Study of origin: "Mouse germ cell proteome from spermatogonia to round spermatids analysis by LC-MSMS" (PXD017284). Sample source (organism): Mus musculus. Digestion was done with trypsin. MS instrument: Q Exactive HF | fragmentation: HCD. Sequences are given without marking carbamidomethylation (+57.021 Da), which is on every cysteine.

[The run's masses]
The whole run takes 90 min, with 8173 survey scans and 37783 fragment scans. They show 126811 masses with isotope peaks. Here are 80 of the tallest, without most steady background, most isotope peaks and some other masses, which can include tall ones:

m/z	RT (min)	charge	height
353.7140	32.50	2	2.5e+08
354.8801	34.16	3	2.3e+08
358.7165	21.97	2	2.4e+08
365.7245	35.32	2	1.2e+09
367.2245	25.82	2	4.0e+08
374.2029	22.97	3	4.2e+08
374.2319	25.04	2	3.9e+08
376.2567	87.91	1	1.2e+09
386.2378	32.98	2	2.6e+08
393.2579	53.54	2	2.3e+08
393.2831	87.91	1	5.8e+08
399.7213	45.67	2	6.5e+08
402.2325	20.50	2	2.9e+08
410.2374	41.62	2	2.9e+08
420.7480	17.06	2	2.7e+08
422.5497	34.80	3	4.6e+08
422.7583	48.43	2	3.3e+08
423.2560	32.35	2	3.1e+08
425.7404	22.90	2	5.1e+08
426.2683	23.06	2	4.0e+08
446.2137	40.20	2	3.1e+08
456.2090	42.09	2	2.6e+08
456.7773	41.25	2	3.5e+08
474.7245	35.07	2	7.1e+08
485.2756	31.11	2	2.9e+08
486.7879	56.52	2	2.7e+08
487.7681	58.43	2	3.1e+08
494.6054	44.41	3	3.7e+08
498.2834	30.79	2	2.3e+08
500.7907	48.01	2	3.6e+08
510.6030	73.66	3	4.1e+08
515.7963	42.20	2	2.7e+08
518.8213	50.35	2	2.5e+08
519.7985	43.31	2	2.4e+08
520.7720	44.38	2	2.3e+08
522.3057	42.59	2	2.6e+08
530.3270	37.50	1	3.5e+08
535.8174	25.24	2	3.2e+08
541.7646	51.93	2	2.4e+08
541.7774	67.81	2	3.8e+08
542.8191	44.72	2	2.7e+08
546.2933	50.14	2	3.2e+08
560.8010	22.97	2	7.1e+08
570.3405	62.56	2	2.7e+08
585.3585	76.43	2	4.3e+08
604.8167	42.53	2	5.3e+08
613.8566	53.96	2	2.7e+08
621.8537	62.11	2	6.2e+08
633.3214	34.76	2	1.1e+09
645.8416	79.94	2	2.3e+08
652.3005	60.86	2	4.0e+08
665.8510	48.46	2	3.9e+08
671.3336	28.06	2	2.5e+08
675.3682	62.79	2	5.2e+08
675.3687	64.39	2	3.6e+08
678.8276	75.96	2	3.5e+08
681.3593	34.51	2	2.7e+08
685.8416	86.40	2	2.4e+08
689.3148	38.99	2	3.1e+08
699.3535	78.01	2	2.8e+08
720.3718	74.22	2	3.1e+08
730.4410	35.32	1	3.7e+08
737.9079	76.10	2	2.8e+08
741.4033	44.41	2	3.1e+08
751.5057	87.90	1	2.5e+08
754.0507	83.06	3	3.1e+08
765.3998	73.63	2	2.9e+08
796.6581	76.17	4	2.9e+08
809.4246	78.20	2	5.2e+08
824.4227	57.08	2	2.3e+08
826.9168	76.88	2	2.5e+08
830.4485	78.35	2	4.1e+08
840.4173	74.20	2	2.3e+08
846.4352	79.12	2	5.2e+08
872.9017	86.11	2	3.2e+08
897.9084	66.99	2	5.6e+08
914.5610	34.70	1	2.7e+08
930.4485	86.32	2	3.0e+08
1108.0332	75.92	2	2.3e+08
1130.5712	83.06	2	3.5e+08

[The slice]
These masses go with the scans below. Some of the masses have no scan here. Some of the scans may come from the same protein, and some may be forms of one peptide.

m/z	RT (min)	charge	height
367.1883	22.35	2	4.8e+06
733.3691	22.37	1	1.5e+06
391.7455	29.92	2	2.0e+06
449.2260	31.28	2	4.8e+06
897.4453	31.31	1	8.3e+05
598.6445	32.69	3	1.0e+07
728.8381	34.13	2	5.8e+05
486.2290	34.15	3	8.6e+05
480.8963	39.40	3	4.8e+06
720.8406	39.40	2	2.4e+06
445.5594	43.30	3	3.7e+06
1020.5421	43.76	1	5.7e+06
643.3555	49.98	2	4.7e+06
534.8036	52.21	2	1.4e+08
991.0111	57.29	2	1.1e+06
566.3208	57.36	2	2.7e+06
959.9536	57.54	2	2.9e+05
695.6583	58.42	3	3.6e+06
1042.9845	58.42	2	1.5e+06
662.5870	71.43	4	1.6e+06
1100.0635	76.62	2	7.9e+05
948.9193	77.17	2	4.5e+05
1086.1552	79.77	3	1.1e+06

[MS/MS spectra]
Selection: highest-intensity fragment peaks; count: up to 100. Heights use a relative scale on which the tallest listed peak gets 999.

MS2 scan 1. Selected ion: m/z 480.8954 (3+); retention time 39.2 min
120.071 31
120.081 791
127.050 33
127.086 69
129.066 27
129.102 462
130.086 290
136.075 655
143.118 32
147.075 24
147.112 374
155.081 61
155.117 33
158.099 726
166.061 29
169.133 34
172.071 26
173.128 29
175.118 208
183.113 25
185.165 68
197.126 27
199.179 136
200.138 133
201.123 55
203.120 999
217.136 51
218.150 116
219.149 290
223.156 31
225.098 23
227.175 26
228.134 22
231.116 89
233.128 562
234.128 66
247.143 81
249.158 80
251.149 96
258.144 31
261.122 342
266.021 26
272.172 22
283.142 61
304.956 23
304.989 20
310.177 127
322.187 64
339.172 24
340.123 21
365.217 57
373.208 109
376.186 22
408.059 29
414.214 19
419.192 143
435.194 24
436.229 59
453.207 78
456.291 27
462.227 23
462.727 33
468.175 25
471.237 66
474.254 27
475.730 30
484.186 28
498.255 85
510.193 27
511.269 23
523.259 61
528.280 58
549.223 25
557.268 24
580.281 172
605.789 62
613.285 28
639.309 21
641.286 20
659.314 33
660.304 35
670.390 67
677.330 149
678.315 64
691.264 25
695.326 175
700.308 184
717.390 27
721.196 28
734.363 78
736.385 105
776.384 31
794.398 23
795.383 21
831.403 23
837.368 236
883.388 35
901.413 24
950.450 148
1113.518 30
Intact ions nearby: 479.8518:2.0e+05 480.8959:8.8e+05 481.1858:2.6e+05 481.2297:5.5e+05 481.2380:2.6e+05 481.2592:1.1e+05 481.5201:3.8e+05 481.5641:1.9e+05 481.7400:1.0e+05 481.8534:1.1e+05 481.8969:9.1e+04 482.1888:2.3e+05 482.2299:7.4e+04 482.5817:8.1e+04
Sequence: MVPYLHSDSTYK, 0.99
Protein: tRNA (guanine(10)-N(2))-methyltransferase TRMT11 (Trmt11, Q9CWH5)
Fragment ions: y1 (147.112) | y2 (310.177) | y4 (498.255) | y5 (613.285) | y6 (700.308) | y7 (837.368) | y7^2+ (419.192) | y8 (950.450) | y8^2+ (475.730) | y9 (1113.518) | y9^2+ (557.268) | y10^2+ (605.789) | b2 (231.116) | y1-H2O (129.102) | y1-NH3 (130.086) | a2 (203.120) | internal HSD (340.123) | internal YLH (414.214) | internal LHSD (453.207) | internal PYLH (511.269) | imm(Y) (136.075)

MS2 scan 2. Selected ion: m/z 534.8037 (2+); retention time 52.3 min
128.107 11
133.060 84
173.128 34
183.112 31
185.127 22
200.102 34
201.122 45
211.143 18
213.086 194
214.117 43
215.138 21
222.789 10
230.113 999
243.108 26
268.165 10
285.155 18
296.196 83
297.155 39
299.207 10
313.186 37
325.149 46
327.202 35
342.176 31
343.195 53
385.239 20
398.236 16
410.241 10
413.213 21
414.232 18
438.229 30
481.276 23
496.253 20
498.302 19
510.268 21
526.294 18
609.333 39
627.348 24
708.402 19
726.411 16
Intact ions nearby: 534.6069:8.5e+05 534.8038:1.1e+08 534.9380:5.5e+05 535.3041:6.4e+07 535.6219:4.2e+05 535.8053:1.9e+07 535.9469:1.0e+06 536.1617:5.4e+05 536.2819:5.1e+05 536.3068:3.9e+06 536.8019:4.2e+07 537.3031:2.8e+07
Sequence: TQVIEHITK, 0.75 or TQIVEHITK, 0.15
Protein: Transcription factor HIVEP3 (Hivep3, A2A884), if the peptide is right
Fragment ions for the first candidate: y4 (498.302) | y5 (627.348) | b2 (230.113) | y4-NH3 (481.276) | y5-H2O (609.333) | b2-NH3 (213.086) | parent-NH3^2+ (526.294) | internal IT (215.138)

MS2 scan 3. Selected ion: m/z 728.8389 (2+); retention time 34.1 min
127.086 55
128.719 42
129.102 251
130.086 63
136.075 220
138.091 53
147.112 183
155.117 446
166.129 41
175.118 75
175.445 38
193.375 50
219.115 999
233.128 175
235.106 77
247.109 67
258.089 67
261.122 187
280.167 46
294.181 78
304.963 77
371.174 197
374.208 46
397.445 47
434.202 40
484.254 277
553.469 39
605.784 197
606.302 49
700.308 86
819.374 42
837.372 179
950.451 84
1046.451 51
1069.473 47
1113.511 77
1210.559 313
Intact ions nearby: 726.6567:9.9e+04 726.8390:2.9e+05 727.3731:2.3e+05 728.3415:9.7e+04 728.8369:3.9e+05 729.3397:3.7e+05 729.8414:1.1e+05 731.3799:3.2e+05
Relative to scan 1, this peptide measures about 16.00 Da heavier. The peaks in common include scan 1's y1, y6, y7, y8, y9 and y10^2+. Moved by the same mass: that scan's b2 to 247.109.
Sequence: M[Oxidation]VPYLHSDSTYK, 0.99
Protein: tRNA (guanine(10)-N(2))-methyltransferase TRMT11 (Trmt11, Q9CWH5)
Fragment ions: y1 (147.112) | y6 (700.308) | y7 (837.372) | y8 (950.451) | y9 (1113.511) | y10 (1210.559) | y10^2+ (605.784) | b2 (247.109) | b9 (1046.451) | y1-H2O (129.102) | y1-NH3 (130.086) | a2 (219.115) | internal PY-CO (233.128) | internal PY (261.122) | imm(Y) (136.075)

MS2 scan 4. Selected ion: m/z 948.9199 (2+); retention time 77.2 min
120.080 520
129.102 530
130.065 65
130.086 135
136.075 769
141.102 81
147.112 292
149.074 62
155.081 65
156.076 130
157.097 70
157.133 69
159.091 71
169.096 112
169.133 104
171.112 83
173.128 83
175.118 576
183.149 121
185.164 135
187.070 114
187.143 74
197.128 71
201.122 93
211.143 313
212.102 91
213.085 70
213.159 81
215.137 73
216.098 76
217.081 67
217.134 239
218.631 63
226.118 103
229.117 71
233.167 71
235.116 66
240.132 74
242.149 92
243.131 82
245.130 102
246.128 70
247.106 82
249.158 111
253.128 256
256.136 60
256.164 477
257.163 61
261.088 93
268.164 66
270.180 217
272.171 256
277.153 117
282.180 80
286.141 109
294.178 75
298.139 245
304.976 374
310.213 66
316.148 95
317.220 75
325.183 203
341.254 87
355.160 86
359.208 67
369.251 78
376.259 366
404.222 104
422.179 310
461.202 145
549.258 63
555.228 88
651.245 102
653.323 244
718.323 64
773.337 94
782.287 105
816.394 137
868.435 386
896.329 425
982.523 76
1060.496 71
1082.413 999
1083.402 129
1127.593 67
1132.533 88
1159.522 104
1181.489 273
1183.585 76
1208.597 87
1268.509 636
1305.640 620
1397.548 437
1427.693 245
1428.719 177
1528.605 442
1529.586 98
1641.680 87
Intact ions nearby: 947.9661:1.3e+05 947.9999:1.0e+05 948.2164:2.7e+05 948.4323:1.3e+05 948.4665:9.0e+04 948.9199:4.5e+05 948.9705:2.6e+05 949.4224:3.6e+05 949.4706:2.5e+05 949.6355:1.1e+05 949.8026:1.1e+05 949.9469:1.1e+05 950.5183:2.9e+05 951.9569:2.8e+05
Sequence: VGVLMESVWNMNDSCR, 0.99
Protein: E3 ubiquitin-protein ligase UBR5 (Ubr5, Q80TP3)
Fragment ions: y1 (175.118) | y3 (422.179) | y5 (651.245) | y6 (782.287) | y7 (896.329) | y8 (1082.413) | y9 (1181.489) | y10 (1268.509) | y11 (1397.548) | y12 (1528.605) | y13 (1641.680) | b2 (157.097) | b3 (256.164) | b4 (369.251) | a2 (129.102) | a4 (341.254) | internal GVL (270.180) | internal ESV-H2O (298.139) | internal ESV (316.148) | internal LMES (461.202) | imm(W) (159.091)

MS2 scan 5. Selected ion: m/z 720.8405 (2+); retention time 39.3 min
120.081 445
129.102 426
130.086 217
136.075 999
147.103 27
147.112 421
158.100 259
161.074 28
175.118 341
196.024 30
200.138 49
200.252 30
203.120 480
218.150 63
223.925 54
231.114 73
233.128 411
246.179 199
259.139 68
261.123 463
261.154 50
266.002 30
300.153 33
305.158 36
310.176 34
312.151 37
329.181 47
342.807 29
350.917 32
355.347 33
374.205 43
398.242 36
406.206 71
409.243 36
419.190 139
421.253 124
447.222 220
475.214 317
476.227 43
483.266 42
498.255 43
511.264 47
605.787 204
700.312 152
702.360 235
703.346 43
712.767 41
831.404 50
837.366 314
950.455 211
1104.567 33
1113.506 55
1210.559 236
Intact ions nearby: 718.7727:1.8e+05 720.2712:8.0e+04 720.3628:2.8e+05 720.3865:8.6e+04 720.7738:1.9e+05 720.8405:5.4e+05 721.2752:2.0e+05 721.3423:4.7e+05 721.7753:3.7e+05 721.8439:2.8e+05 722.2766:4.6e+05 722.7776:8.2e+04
Same neutral mass as scan 1, at another charge and at about the same time. Recurring here: scan 1's y2, y4, y6, y7, y7^2+, y8, y9 and y10^2+.
Sequence: MVPYLHSDSTYK, 0.99
Protein: tRNA (guanine(10)-N(2))-methyltransferase TRMT11 (Trmt11, Q9CWH5)
Fragment ions: y1 (147.112) | y2 (310.176) | y4 (498.255) | y6 (700.312) | y7 (837.366) | y7^2+ (419.190) | y8 (950.455) | y9 (1113.506) | y10 (1210.559) | y10^2+ (605.787) | b2 (231.114) | y1-H2O (129.102) | y1-NH3 (130.086) | a2 (203.120) | internal PY-CO (233.128) | internal PY (261.123) | internal PYL (374.205) | internal PYLH (511.264) | imm(Y) (136.075)

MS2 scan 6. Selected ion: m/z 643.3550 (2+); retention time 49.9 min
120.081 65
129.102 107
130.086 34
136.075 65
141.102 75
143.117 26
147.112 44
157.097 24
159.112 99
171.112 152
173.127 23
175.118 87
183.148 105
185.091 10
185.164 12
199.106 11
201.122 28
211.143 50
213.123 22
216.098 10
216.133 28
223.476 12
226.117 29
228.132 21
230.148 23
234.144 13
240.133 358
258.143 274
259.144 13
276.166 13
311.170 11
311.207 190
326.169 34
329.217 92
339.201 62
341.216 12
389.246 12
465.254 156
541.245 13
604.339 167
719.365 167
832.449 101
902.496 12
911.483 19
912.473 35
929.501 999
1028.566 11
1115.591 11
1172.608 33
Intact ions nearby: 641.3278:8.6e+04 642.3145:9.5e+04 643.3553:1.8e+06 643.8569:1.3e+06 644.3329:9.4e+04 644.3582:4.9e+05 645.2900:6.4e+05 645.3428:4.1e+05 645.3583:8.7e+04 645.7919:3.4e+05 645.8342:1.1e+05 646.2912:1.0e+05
Sequence: LGSVPLDSQLTR, 0.99
Protein: Cytosolic Fe-S cluster assembly factor NUBP2 (Nubp2, Q9R061)
Fragment ions: y1 (175.118) | y2 (276.166) | y3 (389.246) | y5 (604.339) | y6 (719.365) | y7 (832.449) | y8 (929.501) | y8^2+ (465.254) | y9 (1028.566) | y10 (1115.591) | b2 (171.112) | b3 (258.143) | y8-H2O (911.483) | y8-NH3 (912.473) | b3-H2O (240.133) | b4-H2O (339.201) | a2 (143.117) | a3 (230.148) | internal PL-CO (183.148) | internal PL (211.143) | internal SQ (216.098) | internal PLD (326.169)

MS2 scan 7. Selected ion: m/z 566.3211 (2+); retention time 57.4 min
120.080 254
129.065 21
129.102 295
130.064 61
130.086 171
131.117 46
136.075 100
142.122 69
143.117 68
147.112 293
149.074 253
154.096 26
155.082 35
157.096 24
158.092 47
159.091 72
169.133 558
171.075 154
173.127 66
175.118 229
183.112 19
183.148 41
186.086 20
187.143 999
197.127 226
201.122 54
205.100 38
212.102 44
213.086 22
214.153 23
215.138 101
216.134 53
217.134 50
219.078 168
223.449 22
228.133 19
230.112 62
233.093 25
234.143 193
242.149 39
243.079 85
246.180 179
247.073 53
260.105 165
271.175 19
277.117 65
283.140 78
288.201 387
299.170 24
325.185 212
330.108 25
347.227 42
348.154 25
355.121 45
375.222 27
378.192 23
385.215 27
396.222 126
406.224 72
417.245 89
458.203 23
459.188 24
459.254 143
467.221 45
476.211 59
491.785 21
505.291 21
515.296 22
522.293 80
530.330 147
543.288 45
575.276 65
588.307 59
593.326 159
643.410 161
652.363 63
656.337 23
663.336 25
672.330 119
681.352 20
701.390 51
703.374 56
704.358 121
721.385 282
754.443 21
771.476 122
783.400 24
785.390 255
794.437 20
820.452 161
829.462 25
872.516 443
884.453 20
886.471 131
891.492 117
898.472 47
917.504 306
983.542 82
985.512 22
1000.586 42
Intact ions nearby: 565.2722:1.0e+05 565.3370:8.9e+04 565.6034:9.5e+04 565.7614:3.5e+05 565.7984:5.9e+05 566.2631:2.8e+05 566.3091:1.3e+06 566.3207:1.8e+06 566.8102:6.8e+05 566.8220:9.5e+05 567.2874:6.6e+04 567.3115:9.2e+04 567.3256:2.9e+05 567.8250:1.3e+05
Sequence: TIPVQAFEVK, 0.99
Protein: Phosphatidylinositol 3,4,5-trisphosphate 5-phosphatase 2 (Inppl1, Q6P549)
Fragment ions: y1 (147.112) | y2 (246.180) | y3 (375.222) | y4 (522.293) | y5 (593.326) | y6 (721.385) | y7 (820.452) | y8 (917.504) | y8^2+ (459.254) | b2 (215.138) | y1-H2O (129.102) | y1-NH3 (130.086) | y6-H2O (703.374) | y6-NH3 (704.358) | b2-H2O (197.127) | a2 (187.143) | internal VQA (299.170) | internal PVQ (325.185) | internal AFE (348.154) | internal PVQA (396.222) | internal QAFE (476.211) | internal PVQAF (543.288) | internal PVQAFE (672.330) | imm(F) (120.080)
Probably mixed in: MQTQLLELR/2 at m/z 566.31, with y1 (175.118) | b2 (260.105) | y2 (288.201) | y3 (417.245) | y4 (530.330) | y5 (643.410) | y7 (872.516)

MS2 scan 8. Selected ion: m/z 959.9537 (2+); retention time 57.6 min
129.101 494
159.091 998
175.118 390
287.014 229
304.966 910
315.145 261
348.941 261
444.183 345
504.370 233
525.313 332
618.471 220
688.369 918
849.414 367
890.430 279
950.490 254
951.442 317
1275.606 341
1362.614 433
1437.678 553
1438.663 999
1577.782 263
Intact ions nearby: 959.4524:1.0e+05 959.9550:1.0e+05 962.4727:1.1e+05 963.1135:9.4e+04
Sequence: WQEISHTFSDYPPGVR, 0.90
Protein: F-box only protein 6 (Fbxo6, Q9QZN4)
Fragment ions: y1 (175.118) | y5 (525.313) | y6 (688.369) | y8 (890.430) | y11 (1275.606) | y12 (1362.614) | b2 (315.145) | b3 (444.183) | parent-NH3^2+ (951.442) | imm(W) (159.091)

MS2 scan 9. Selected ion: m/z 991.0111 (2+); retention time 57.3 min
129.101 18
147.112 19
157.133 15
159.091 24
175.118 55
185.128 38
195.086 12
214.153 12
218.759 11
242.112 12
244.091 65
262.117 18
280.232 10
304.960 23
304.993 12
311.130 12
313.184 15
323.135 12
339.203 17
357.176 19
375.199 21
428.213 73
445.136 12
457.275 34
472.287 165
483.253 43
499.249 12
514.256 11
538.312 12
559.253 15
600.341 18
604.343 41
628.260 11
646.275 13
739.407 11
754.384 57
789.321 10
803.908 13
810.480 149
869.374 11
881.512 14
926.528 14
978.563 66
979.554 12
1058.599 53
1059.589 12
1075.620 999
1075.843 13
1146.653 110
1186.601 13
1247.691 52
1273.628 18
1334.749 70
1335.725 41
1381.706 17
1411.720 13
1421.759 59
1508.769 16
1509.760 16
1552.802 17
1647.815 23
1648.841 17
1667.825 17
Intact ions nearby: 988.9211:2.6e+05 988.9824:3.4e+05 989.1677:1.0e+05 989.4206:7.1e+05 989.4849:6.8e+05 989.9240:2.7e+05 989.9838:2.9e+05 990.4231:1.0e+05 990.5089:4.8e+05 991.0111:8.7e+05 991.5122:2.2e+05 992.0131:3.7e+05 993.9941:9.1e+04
Sequence: ALQDMSSTAPPAPLQPSIR as its M+1 isotope, 0.99
Protein: Phosphatidylinositol 3,4,5-trisphosphate 5-phosphatase 2 (Inppl1, Q6P549)
Fragment ions: y1 (175.118) | y4 (472.287) | y5 (600.341) | y7 (810.480) | y8 (881.512) | y9 (978.563) | y10 (1075.620) | y10^2+ (538.312) | y11 (1146.653) | y12 (1247.691) | y13 (1334.749) | y14 (1421.759) | y15 (1552.802) | y16 (1667.825) | b2 (185.128) | b3 (313.184) | b4 (428.213) | b5 (559.253) | b6 (646.275) | y10-NH3 (1058.599) | b6-H2O (628.260) | a2 (157.133) | internal QD (244.091) | internal PLQ (339.203) | internal LQD (357.176) | internal PPAPLQ (604.343)

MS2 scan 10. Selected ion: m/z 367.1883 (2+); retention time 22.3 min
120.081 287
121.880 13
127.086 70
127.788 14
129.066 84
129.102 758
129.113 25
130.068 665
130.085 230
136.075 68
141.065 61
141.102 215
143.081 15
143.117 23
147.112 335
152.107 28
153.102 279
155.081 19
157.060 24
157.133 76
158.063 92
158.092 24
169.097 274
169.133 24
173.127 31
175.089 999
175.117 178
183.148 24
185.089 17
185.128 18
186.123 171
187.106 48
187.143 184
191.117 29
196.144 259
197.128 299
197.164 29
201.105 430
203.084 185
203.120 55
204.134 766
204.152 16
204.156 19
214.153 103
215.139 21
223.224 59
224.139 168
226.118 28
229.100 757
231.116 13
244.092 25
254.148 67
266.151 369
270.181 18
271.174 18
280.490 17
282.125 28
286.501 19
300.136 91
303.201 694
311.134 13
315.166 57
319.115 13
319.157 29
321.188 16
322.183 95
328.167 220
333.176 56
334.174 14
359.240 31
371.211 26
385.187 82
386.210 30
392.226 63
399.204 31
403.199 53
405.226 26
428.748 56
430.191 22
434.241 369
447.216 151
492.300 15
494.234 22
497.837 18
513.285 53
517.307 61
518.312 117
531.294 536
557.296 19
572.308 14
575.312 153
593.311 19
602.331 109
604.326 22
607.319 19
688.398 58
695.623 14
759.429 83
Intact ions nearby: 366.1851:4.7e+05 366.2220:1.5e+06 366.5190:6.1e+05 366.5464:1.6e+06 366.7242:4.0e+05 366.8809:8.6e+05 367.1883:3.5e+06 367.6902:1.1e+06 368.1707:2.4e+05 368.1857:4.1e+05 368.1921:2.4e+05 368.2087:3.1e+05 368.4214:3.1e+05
Sequence: MAPMVGK, 0.99
Protein: Serine/threonine-protein phosphatase 4 regulatory subunit 1 (Ppp4r1, Q8K2V1)
Fragment ions: y1 (147.112) | y2 (204.134) | y3 (303.201) | y4 (434.241) | y5 (531.294) | y5^2+ (266.151) | y6 (602.331) | b2 (203.084) | b3 (300.136) | y1-H2O (129.102) | y1-NH3 (130.085) | y2-H2O (186.123) | y2-NH3 (187.106) | b3-H2O (282.125) | a2 (175.089) | internal PMV (328.167) | internal PMVG (385.187) | internal APMV (399.204)

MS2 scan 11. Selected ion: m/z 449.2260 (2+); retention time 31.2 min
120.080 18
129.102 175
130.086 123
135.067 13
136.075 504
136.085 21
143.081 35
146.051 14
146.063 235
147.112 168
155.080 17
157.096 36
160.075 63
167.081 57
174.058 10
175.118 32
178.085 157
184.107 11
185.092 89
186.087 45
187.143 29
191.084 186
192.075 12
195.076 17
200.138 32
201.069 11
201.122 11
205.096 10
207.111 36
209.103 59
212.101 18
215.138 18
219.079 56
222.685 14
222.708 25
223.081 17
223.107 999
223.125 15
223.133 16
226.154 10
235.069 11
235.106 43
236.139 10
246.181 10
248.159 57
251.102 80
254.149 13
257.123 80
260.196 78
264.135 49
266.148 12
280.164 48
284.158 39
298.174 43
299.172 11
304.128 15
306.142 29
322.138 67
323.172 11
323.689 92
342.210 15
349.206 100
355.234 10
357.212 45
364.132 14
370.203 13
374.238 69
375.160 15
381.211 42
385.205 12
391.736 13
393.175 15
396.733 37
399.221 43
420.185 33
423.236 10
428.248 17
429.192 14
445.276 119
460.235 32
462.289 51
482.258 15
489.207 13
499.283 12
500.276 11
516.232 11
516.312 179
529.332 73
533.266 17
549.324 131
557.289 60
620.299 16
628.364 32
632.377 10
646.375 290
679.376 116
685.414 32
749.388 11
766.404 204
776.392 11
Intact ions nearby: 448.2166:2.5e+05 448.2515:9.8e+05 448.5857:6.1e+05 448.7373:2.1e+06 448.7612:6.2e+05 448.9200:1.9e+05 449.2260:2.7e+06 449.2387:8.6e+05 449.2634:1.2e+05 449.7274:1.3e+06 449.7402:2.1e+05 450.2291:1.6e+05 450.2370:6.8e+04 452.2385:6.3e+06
Sequence: MSYAANLK, 0.99
Protein: E3 ubiquitin-protein ligase UBR5 (Ubr5, Q80TP3)
Fragment ions: y1 (147.112) | y2 (260.196) | y3 (374.238) | y4 (445.276) | y5 (516.312) | y6 (679.376) | y7 (766.404) | b2 (219.079) | y1-H2O (129.102) | y1-NH3 (130.086) | y3-NH3 (357.212) | y4-NH3 (428.248) | y5-NH3 (499.283) | b2-H2O (201.069) | b3-H2O (364.132) | a2 (191.084) | internal AAN (257.123) | internal ANL (299.172) | internal SYA-H2O (304.128) | internal YAA (306.142) | internal SYA (322.138) | internal SYAA (393.175) | internal YAAN (420.185) | imm(Y) (136.075)
Probably mixed in: SYPSLTTK/2 at m/z 448.74, with y2 (248.159) | b2 (251.102) | y3 (349.206) | y4 (462.289) | y5 (549.324) | y6 (646.375)

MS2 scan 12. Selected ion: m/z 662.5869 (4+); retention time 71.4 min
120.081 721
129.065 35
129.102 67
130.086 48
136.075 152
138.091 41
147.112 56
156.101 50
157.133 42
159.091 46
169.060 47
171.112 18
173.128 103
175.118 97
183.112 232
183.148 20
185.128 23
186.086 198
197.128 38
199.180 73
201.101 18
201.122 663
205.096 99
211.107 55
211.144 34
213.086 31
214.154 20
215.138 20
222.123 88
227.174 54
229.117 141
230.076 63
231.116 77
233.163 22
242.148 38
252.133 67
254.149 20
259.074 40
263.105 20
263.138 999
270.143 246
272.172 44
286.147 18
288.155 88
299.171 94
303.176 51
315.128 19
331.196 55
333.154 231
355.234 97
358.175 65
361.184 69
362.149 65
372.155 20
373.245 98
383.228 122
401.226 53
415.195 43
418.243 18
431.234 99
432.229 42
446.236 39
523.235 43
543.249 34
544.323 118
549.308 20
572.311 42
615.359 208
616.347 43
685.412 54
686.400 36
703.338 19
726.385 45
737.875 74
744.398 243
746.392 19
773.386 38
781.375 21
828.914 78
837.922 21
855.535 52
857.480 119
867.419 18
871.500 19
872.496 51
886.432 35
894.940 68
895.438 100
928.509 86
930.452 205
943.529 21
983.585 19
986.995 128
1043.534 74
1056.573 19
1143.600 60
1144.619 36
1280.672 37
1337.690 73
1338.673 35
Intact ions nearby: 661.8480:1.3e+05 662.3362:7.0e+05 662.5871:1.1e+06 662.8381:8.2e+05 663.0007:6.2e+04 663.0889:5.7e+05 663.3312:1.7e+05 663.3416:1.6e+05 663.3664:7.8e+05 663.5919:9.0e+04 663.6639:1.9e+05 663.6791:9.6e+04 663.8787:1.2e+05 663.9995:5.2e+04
Sequence: EVFGQLLADQAHGHSQALEALQQR as its M+1 isotope, 0.55 or EVFGQLLAN[Deamidated]QAHGHSQALEALQQR as its M+1 isotope, 0.20 or EVFGQLLANQ[Deamidated]AHGHSQALEALQQR as its M+1 isotope, 0.15
Fragment ions for the first candidate: y1 (175.118) | y2 (303.176) | y3 (431.234) | y4 (544.323) | y5 (615.359) | y6 (744.398) | y7 (857.480) | y8 (928.509) | y9 (1056.573) | y10 (1143.600) | y10^2+ (572.311) | y11 (1280.672) | y12 (1337.690) | y13^2+ (737.875) | y14^2+ (773.386) | y16^2+ (894.940) | y17^2+ (930.452) | y18^2+ (986.995) | y19^2+ (1043.534) | b2 (229.117) | b17^2+ (895.438) | y2-NH3 (286.147) | y6-H2O (726.385) | y15-NH3^2+ (828.914) | b2-H2O (211.107) | b3-H2O (358.175) | b4-H2O (415.195) | b5-H2O (543.249) | b17-H2O^2+ (886.432) | a2 (201.122) | internal LA-CO (157.133) | internal LA (185.128) | internal GQ (186.086) | internal LL-CO (199.180) | internal FG (205.096) | internal QL-CO (214.154) | internal LL (227.174) | internal QL (242.148) | internal GQL (299.171) | internal ADQ (315.128) | internal FGQ (333.154) | internal QLL (355.234) | internal FGQL (446.236) | imm(F) (120.081)

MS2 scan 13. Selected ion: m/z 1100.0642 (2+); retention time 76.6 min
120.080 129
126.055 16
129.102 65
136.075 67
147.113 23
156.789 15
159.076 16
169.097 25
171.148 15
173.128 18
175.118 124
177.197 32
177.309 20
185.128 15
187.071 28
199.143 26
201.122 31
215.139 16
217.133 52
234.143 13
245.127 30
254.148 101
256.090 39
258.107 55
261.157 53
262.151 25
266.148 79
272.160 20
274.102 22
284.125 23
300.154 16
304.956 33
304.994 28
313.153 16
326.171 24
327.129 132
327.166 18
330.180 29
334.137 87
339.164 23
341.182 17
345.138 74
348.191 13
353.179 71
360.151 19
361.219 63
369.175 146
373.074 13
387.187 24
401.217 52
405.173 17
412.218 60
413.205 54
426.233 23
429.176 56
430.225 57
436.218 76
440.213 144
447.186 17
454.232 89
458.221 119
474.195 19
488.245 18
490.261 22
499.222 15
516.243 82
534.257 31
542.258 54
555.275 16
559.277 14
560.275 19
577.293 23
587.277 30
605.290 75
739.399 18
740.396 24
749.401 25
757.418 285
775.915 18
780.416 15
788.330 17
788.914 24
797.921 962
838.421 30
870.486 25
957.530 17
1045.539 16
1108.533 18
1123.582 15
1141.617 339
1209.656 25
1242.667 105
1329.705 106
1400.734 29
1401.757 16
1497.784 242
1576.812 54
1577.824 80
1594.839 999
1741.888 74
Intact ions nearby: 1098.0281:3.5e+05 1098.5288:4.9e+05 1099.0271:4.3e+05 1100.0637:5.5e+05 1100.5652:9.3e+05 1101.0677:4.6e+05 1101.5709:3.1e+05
Sequence: ADASLFPPASTPSSLPGLEVSR, 0.99
Protein: Protein transport protein Sec16A (Sec16a, E9QAT4)
Fragment ions: y1 (175.118) | y2 (262.151) | y3 (361.219) | y4 (490.261) | y7 (757.418) | y9 (957.530) | y11 (1141.617) | y12 (1242.667) | y13 (1329.705) | y14 (1400.734) | y15 (1497.784) | y15^2+ (749.401) | y16 (1594.839) | y16^2+ (797.921) | b2 (187.071) | b3 (258.107) | b4 (345.138) | b5 (458.221) | b6 (605.290) | y2-NH3 (245.127) | y7-NH3 (740.396) | y16-NH3 (1577.824) | y16-H2O^2+ (788.914) | b4-H2O (327.129) | b5-H2O (440.213) | b6-H2O (587.277) | a2 (159.076) | a5 (430.225) | a6 (577.293) | internal PA (169.097) | internal SL-CO (173.128) | internal SL (201.122) | internal ASL-H2O (254.148) | internal DAS-H2O (256.090) | internal LF (261.157) | internal PPA (266.148) | internal ASL (272.160) | internal DAS (274.102) | internal GLE (300.154) | internal SLF-H2O (330.180) | internal SLF (348.191) | internal PPAS (353.179) | internal DASL (387.187) | imm(F) (120.080)

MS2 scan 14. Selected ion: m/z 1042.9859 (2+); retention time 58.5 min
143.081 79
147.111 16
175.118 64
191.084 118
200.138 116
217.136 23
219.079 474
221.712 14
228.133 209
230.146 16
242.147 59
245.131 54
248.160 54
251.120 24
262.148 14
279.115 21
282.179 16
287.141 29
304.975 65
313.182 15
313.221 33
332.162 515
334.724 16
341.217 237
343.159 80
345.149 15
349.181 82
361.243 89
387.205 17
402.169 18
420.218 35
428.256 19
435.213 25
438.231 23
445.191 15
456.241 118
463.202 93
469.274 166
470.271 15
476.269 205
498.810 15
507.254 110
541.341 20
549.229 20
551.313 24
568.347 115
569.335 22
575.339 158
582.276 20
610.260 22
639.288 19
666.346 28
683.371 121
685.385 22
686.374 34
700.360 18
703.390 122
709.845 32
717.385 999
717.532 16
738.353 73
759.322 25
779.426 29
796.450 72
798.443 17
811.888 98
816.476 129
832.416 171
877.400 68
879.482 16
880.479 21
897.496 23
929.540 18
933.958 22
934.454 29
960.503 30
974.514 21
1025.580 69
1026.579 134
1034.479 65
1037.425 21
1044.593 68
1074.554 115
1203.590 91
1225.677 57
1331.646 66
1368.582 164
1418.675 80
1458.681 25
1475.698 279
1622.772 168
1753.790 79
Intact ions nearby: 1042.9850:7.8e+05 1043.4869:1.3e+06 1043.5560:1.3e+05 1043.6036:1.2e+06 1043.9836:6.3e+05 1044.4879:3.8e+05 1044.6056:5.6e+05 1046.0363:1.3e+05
Sequence: SMIMFGSQENKDPLSASSR, 0.99
Protein: E3 ubiquitin-protein ligase UBR5 (Ubr5, Q80TP3)
Fragment ions: y1 (175.118) | y2 (262.148) | y3 (349.181) | y4 (420.218) | y5 (507.254) | y7 (717.385) | y8 (832.416) | y9 (960.503) | y10 (1074.554) | y11 (1203.590) | y12 (1331.646) | y13 (1418.675) | y13^2+ (709.845) | y14 (1475.698) | y14^2+ (738.353) | y15 (1622.772) | y15^2+ (811.888) | y16 (1753.790) | y16^2+ (877.400) | y17^2+ (933.958) | b2 (219.079) | b3 (332.162) | b4 (463.202) | b12 (1368.582) | y7-NH3 (700.360) | y14-NH3 (1458.681) | b4-H2O (445.191) | a2 (191.084) | parent-NH3^2+ (1034.479) | internal MI-CO (217.136) | internal MI (245.131) | internal MF-CO (251.120) | internal MF (279.115) | internal PLSAS (456.241) | y17^2+ 13C (934.454)

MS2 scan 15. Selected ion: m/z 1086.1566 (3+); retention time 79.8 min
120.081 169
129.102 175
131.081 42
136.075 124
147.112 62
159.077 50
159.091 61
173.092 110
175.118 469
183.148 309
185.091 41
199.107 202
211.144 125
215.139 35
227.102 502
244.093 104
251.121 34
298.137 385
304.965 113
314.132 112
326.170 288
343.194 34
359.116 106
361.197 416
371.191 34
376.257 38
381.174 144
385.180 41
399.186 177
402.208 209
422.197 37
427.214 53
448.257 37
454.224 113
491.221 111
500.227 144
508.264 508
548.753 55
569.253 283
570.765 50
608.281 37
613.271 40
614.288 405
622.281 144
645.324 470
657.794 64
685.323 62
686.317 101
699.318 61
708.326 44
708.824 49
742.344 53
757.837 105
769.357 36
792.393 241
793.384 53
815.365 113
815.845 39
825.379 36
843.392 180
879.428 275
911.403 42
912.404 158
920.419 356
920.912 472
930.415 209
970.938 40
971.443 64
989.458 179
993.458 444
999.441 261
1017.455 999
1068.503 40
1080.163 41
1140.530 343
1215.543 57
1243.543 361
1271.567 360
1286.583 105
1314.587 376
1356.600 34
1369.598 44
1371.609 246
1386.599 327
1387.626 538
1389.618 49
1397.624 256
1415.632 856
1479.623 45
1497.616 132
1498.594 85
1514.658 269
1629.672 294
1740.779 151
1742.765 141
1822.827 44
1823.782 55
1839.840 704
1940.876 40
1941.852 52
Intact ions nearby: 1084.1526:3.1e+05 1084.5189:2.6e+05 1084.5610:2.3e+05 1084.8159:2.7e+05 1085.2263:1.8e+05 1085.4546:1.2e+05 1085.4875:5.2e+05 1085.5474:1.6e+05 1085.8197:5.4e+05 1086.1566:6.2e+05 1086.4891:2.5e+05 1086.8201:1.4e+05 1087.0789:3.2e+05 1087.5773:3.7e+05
Sequence: SASRPDAGTSSPEATPLDQDMFNSFHFWR as its M+2 isotope, 0.99
Protein: Serine/threonine-protein phosphatase 4 regulatory subunit 1 (Ppp4r1, Q8K2V1)
Fragment ions: y1 (175.118) | y2 (361.197) | y3 (508.264) | y4 (645.324) | y5 (792.393) | y6 (879.428) | y7 (993.458) | y8 (1140.530) | y8^2+ (570.765) | y9 (1271.567) | y10 (1386.599) | y11 (1514.658) | y11^2+ (757.837) | y12 (1629.672) | y13 (1742.765) | y14 (1839.840) | y14^2+ (920.419) | y15 (1940.876) | y15^2+ (970.938) | b2 (159.077) | b4 (402.208) | b6 (614.288) | b7 (685.323) | b8 (742.344) | b9 (843.392) | b9^2+ (422.197) | b10 (930.415) | b11 (1017.455) | b13 (1243.543) | b13^2+ (622.281) | b14 (1314.587) | b14^2+ (657.794) | b15 (1415.632) | b15^2+ (708.326) | b18 (1740.779) | y11-NH3 (1497.616) | y14-H2O^2+ (911.403) | b4-NH3 (385.180) | b9-H2O (825.379) | b10-H2O (912.404) | b11-H2O (999.441) | b11-H2O^2+ (500.227) | b12-H2O^2+ (548.753) | b13-H2O^2+ (613.271) | b15-H2O (1397.624) | b15-H2O^2+ (699.318) | a2 (131.081) | a11 (989.458) | a14 (1286.583) | internal AT (173.092) | internal PL-CO (183.148) | internal SP (185.091) | internal TP (199.107) | internal PL (211.144) | internal PE (227.102) | internal DQ (244.093) | internal PEA (298.137) | internal SPE (314.132) | internal PLD (326.170) | internal DQD (359.116) | internal PEAT (399.186) | internal TPLD (427.214) | internal PLDQ (454.224) | internal PLDQD (569.253) | imm(F) (120.081) | imm(W) (159.091) | b15^2+ 13C (708.824) | y14^2+ 13C (920.912) | y15^2+ 13C (971.443)

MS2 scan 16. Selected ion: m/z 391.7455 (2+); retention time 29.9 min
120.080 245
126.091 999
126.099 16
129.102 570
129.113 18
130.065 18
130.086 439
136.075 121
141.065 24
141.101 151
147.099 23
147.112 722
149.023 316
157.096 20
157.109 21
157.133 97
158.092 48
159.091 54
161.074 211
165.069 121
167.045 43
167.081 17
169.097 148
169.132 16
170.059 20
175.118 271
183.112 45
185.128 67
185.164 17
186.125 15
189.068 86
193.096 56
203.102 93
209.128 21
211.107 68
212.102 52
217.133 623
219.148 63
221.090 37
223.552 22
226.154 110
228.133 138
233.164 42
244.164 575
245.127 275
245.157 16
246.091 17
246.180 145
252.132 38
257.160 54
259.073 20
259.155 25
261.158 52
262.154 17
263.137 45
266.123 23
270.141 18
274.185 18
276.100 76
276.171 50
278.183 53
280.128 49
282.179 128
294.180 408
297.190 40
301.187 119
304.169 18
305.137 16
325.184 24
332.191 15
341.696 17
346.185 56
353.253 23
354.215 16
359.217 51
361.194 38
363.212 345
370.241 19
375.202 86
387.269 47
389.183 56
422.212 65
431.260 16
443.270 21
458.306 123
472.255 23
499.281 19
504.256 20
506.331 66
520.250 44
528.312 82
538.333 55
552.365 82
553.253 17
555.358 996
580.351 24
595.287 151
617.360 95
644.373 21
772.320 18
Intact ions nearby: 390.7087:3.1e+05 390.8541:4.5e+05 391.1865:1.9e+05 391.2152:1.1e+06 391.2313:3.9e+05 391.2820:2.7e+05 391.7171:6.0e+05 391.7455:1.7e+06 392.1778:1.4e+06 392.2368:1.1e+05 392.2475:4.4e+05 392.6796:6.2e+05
Sequence: unassigned

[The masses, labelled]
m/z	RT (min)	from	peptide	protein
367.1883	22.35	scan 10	MAPMVGK	Ppp4r1
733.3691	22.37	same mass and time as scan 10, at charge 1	MAPMVGK	Ppp4r1
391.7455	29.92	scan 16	unlabelled	-
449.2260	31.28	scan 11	MSYAANLK	Ubr5
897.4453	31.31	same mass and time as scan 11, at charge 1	MSYAANLK	Ubr5
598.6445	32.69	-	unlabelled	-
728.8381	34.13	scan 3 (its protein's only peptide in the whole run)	M[Oxidation]VPYLHSDSTYK	Trmt11 (rests on one peptide)
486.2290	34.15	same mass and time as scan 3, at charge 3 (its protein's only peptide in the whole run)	M[Oxidation]VPYLHSDSTYK	Trmt11 (rests on one peptide)
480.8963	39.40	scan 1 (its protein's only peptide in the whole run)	MVPYLHSDSTYK	Trmt11 (rests on one peptide)
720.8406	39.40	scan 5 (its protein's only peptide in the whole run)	MVPYLHSDSTYK	Trmt11 (rests on one peptide)
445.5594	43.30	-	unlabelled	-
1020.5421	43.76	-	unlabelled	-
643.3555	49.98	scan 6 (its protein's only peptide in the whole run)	LGSVPLDSQLTR	Nubp2 (rests on one peptide)
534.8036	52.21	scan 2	TQVIEHITK (uncertain)	Hivep3, if the peptide is right
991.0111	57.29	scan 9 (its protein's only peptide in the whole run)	ALQDMSSTAPPAPLQPSIR as its M+1 isotope	Inppl1 (rests on one peptide)
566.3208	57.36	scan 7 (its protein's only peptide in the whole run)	TIPVQAFEVK	Inppl1 (rests on one peptide)
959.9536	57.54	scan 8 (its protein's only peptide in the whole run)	WQEISHTFSDYPPGVR	Fbxo6 (rests on one peptide)
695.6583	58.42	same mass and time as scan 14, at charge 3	SMIMFGSQENKDPLSASSR	Ubr5
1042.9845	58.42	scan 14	SMIMFGSQENKDPLSASSR	Ubr5
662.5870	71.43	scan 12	EVFGQLLADQAHGHSQALEALQQR as its M+1 isotope (uncertain)	-
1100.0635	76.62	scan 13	ADASLFPPASTPSSLPGLEVSR	Sec16a
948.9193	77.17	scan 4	VGVLMESVWNMNDSCR	Ubr5
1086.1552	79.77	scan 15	SASRPDAGTSSPEATPLDQDMFNSFHFWR as its M+2 isotope	Ppp4r1

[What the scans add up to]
- Scans 4, 11 and 14: 3 peptides of E3 ubiquitin-protein ligase UBR5 (Ubr5, Q80TP3). These scans cover residues 552-567, 1335-1353 and 2096-2103 of its 2792 residues.
- Scans 7 and 9: 2 peptides of Phosphatidylinositol 3,4,5-trisphosphate 5-phosphatase 2 (Inppl1, Q6P549). These scans cover residues 285-303 and 307-316 of its 1257 residues.
- Scans 10 and 15: 2 peptides of Serine/threonine-protein phosphatase 4 regulatory subunit 1 (Ppp4r1, Q8K2V1). These scans cover residues 200-206 and 433-461 of its 951 residues.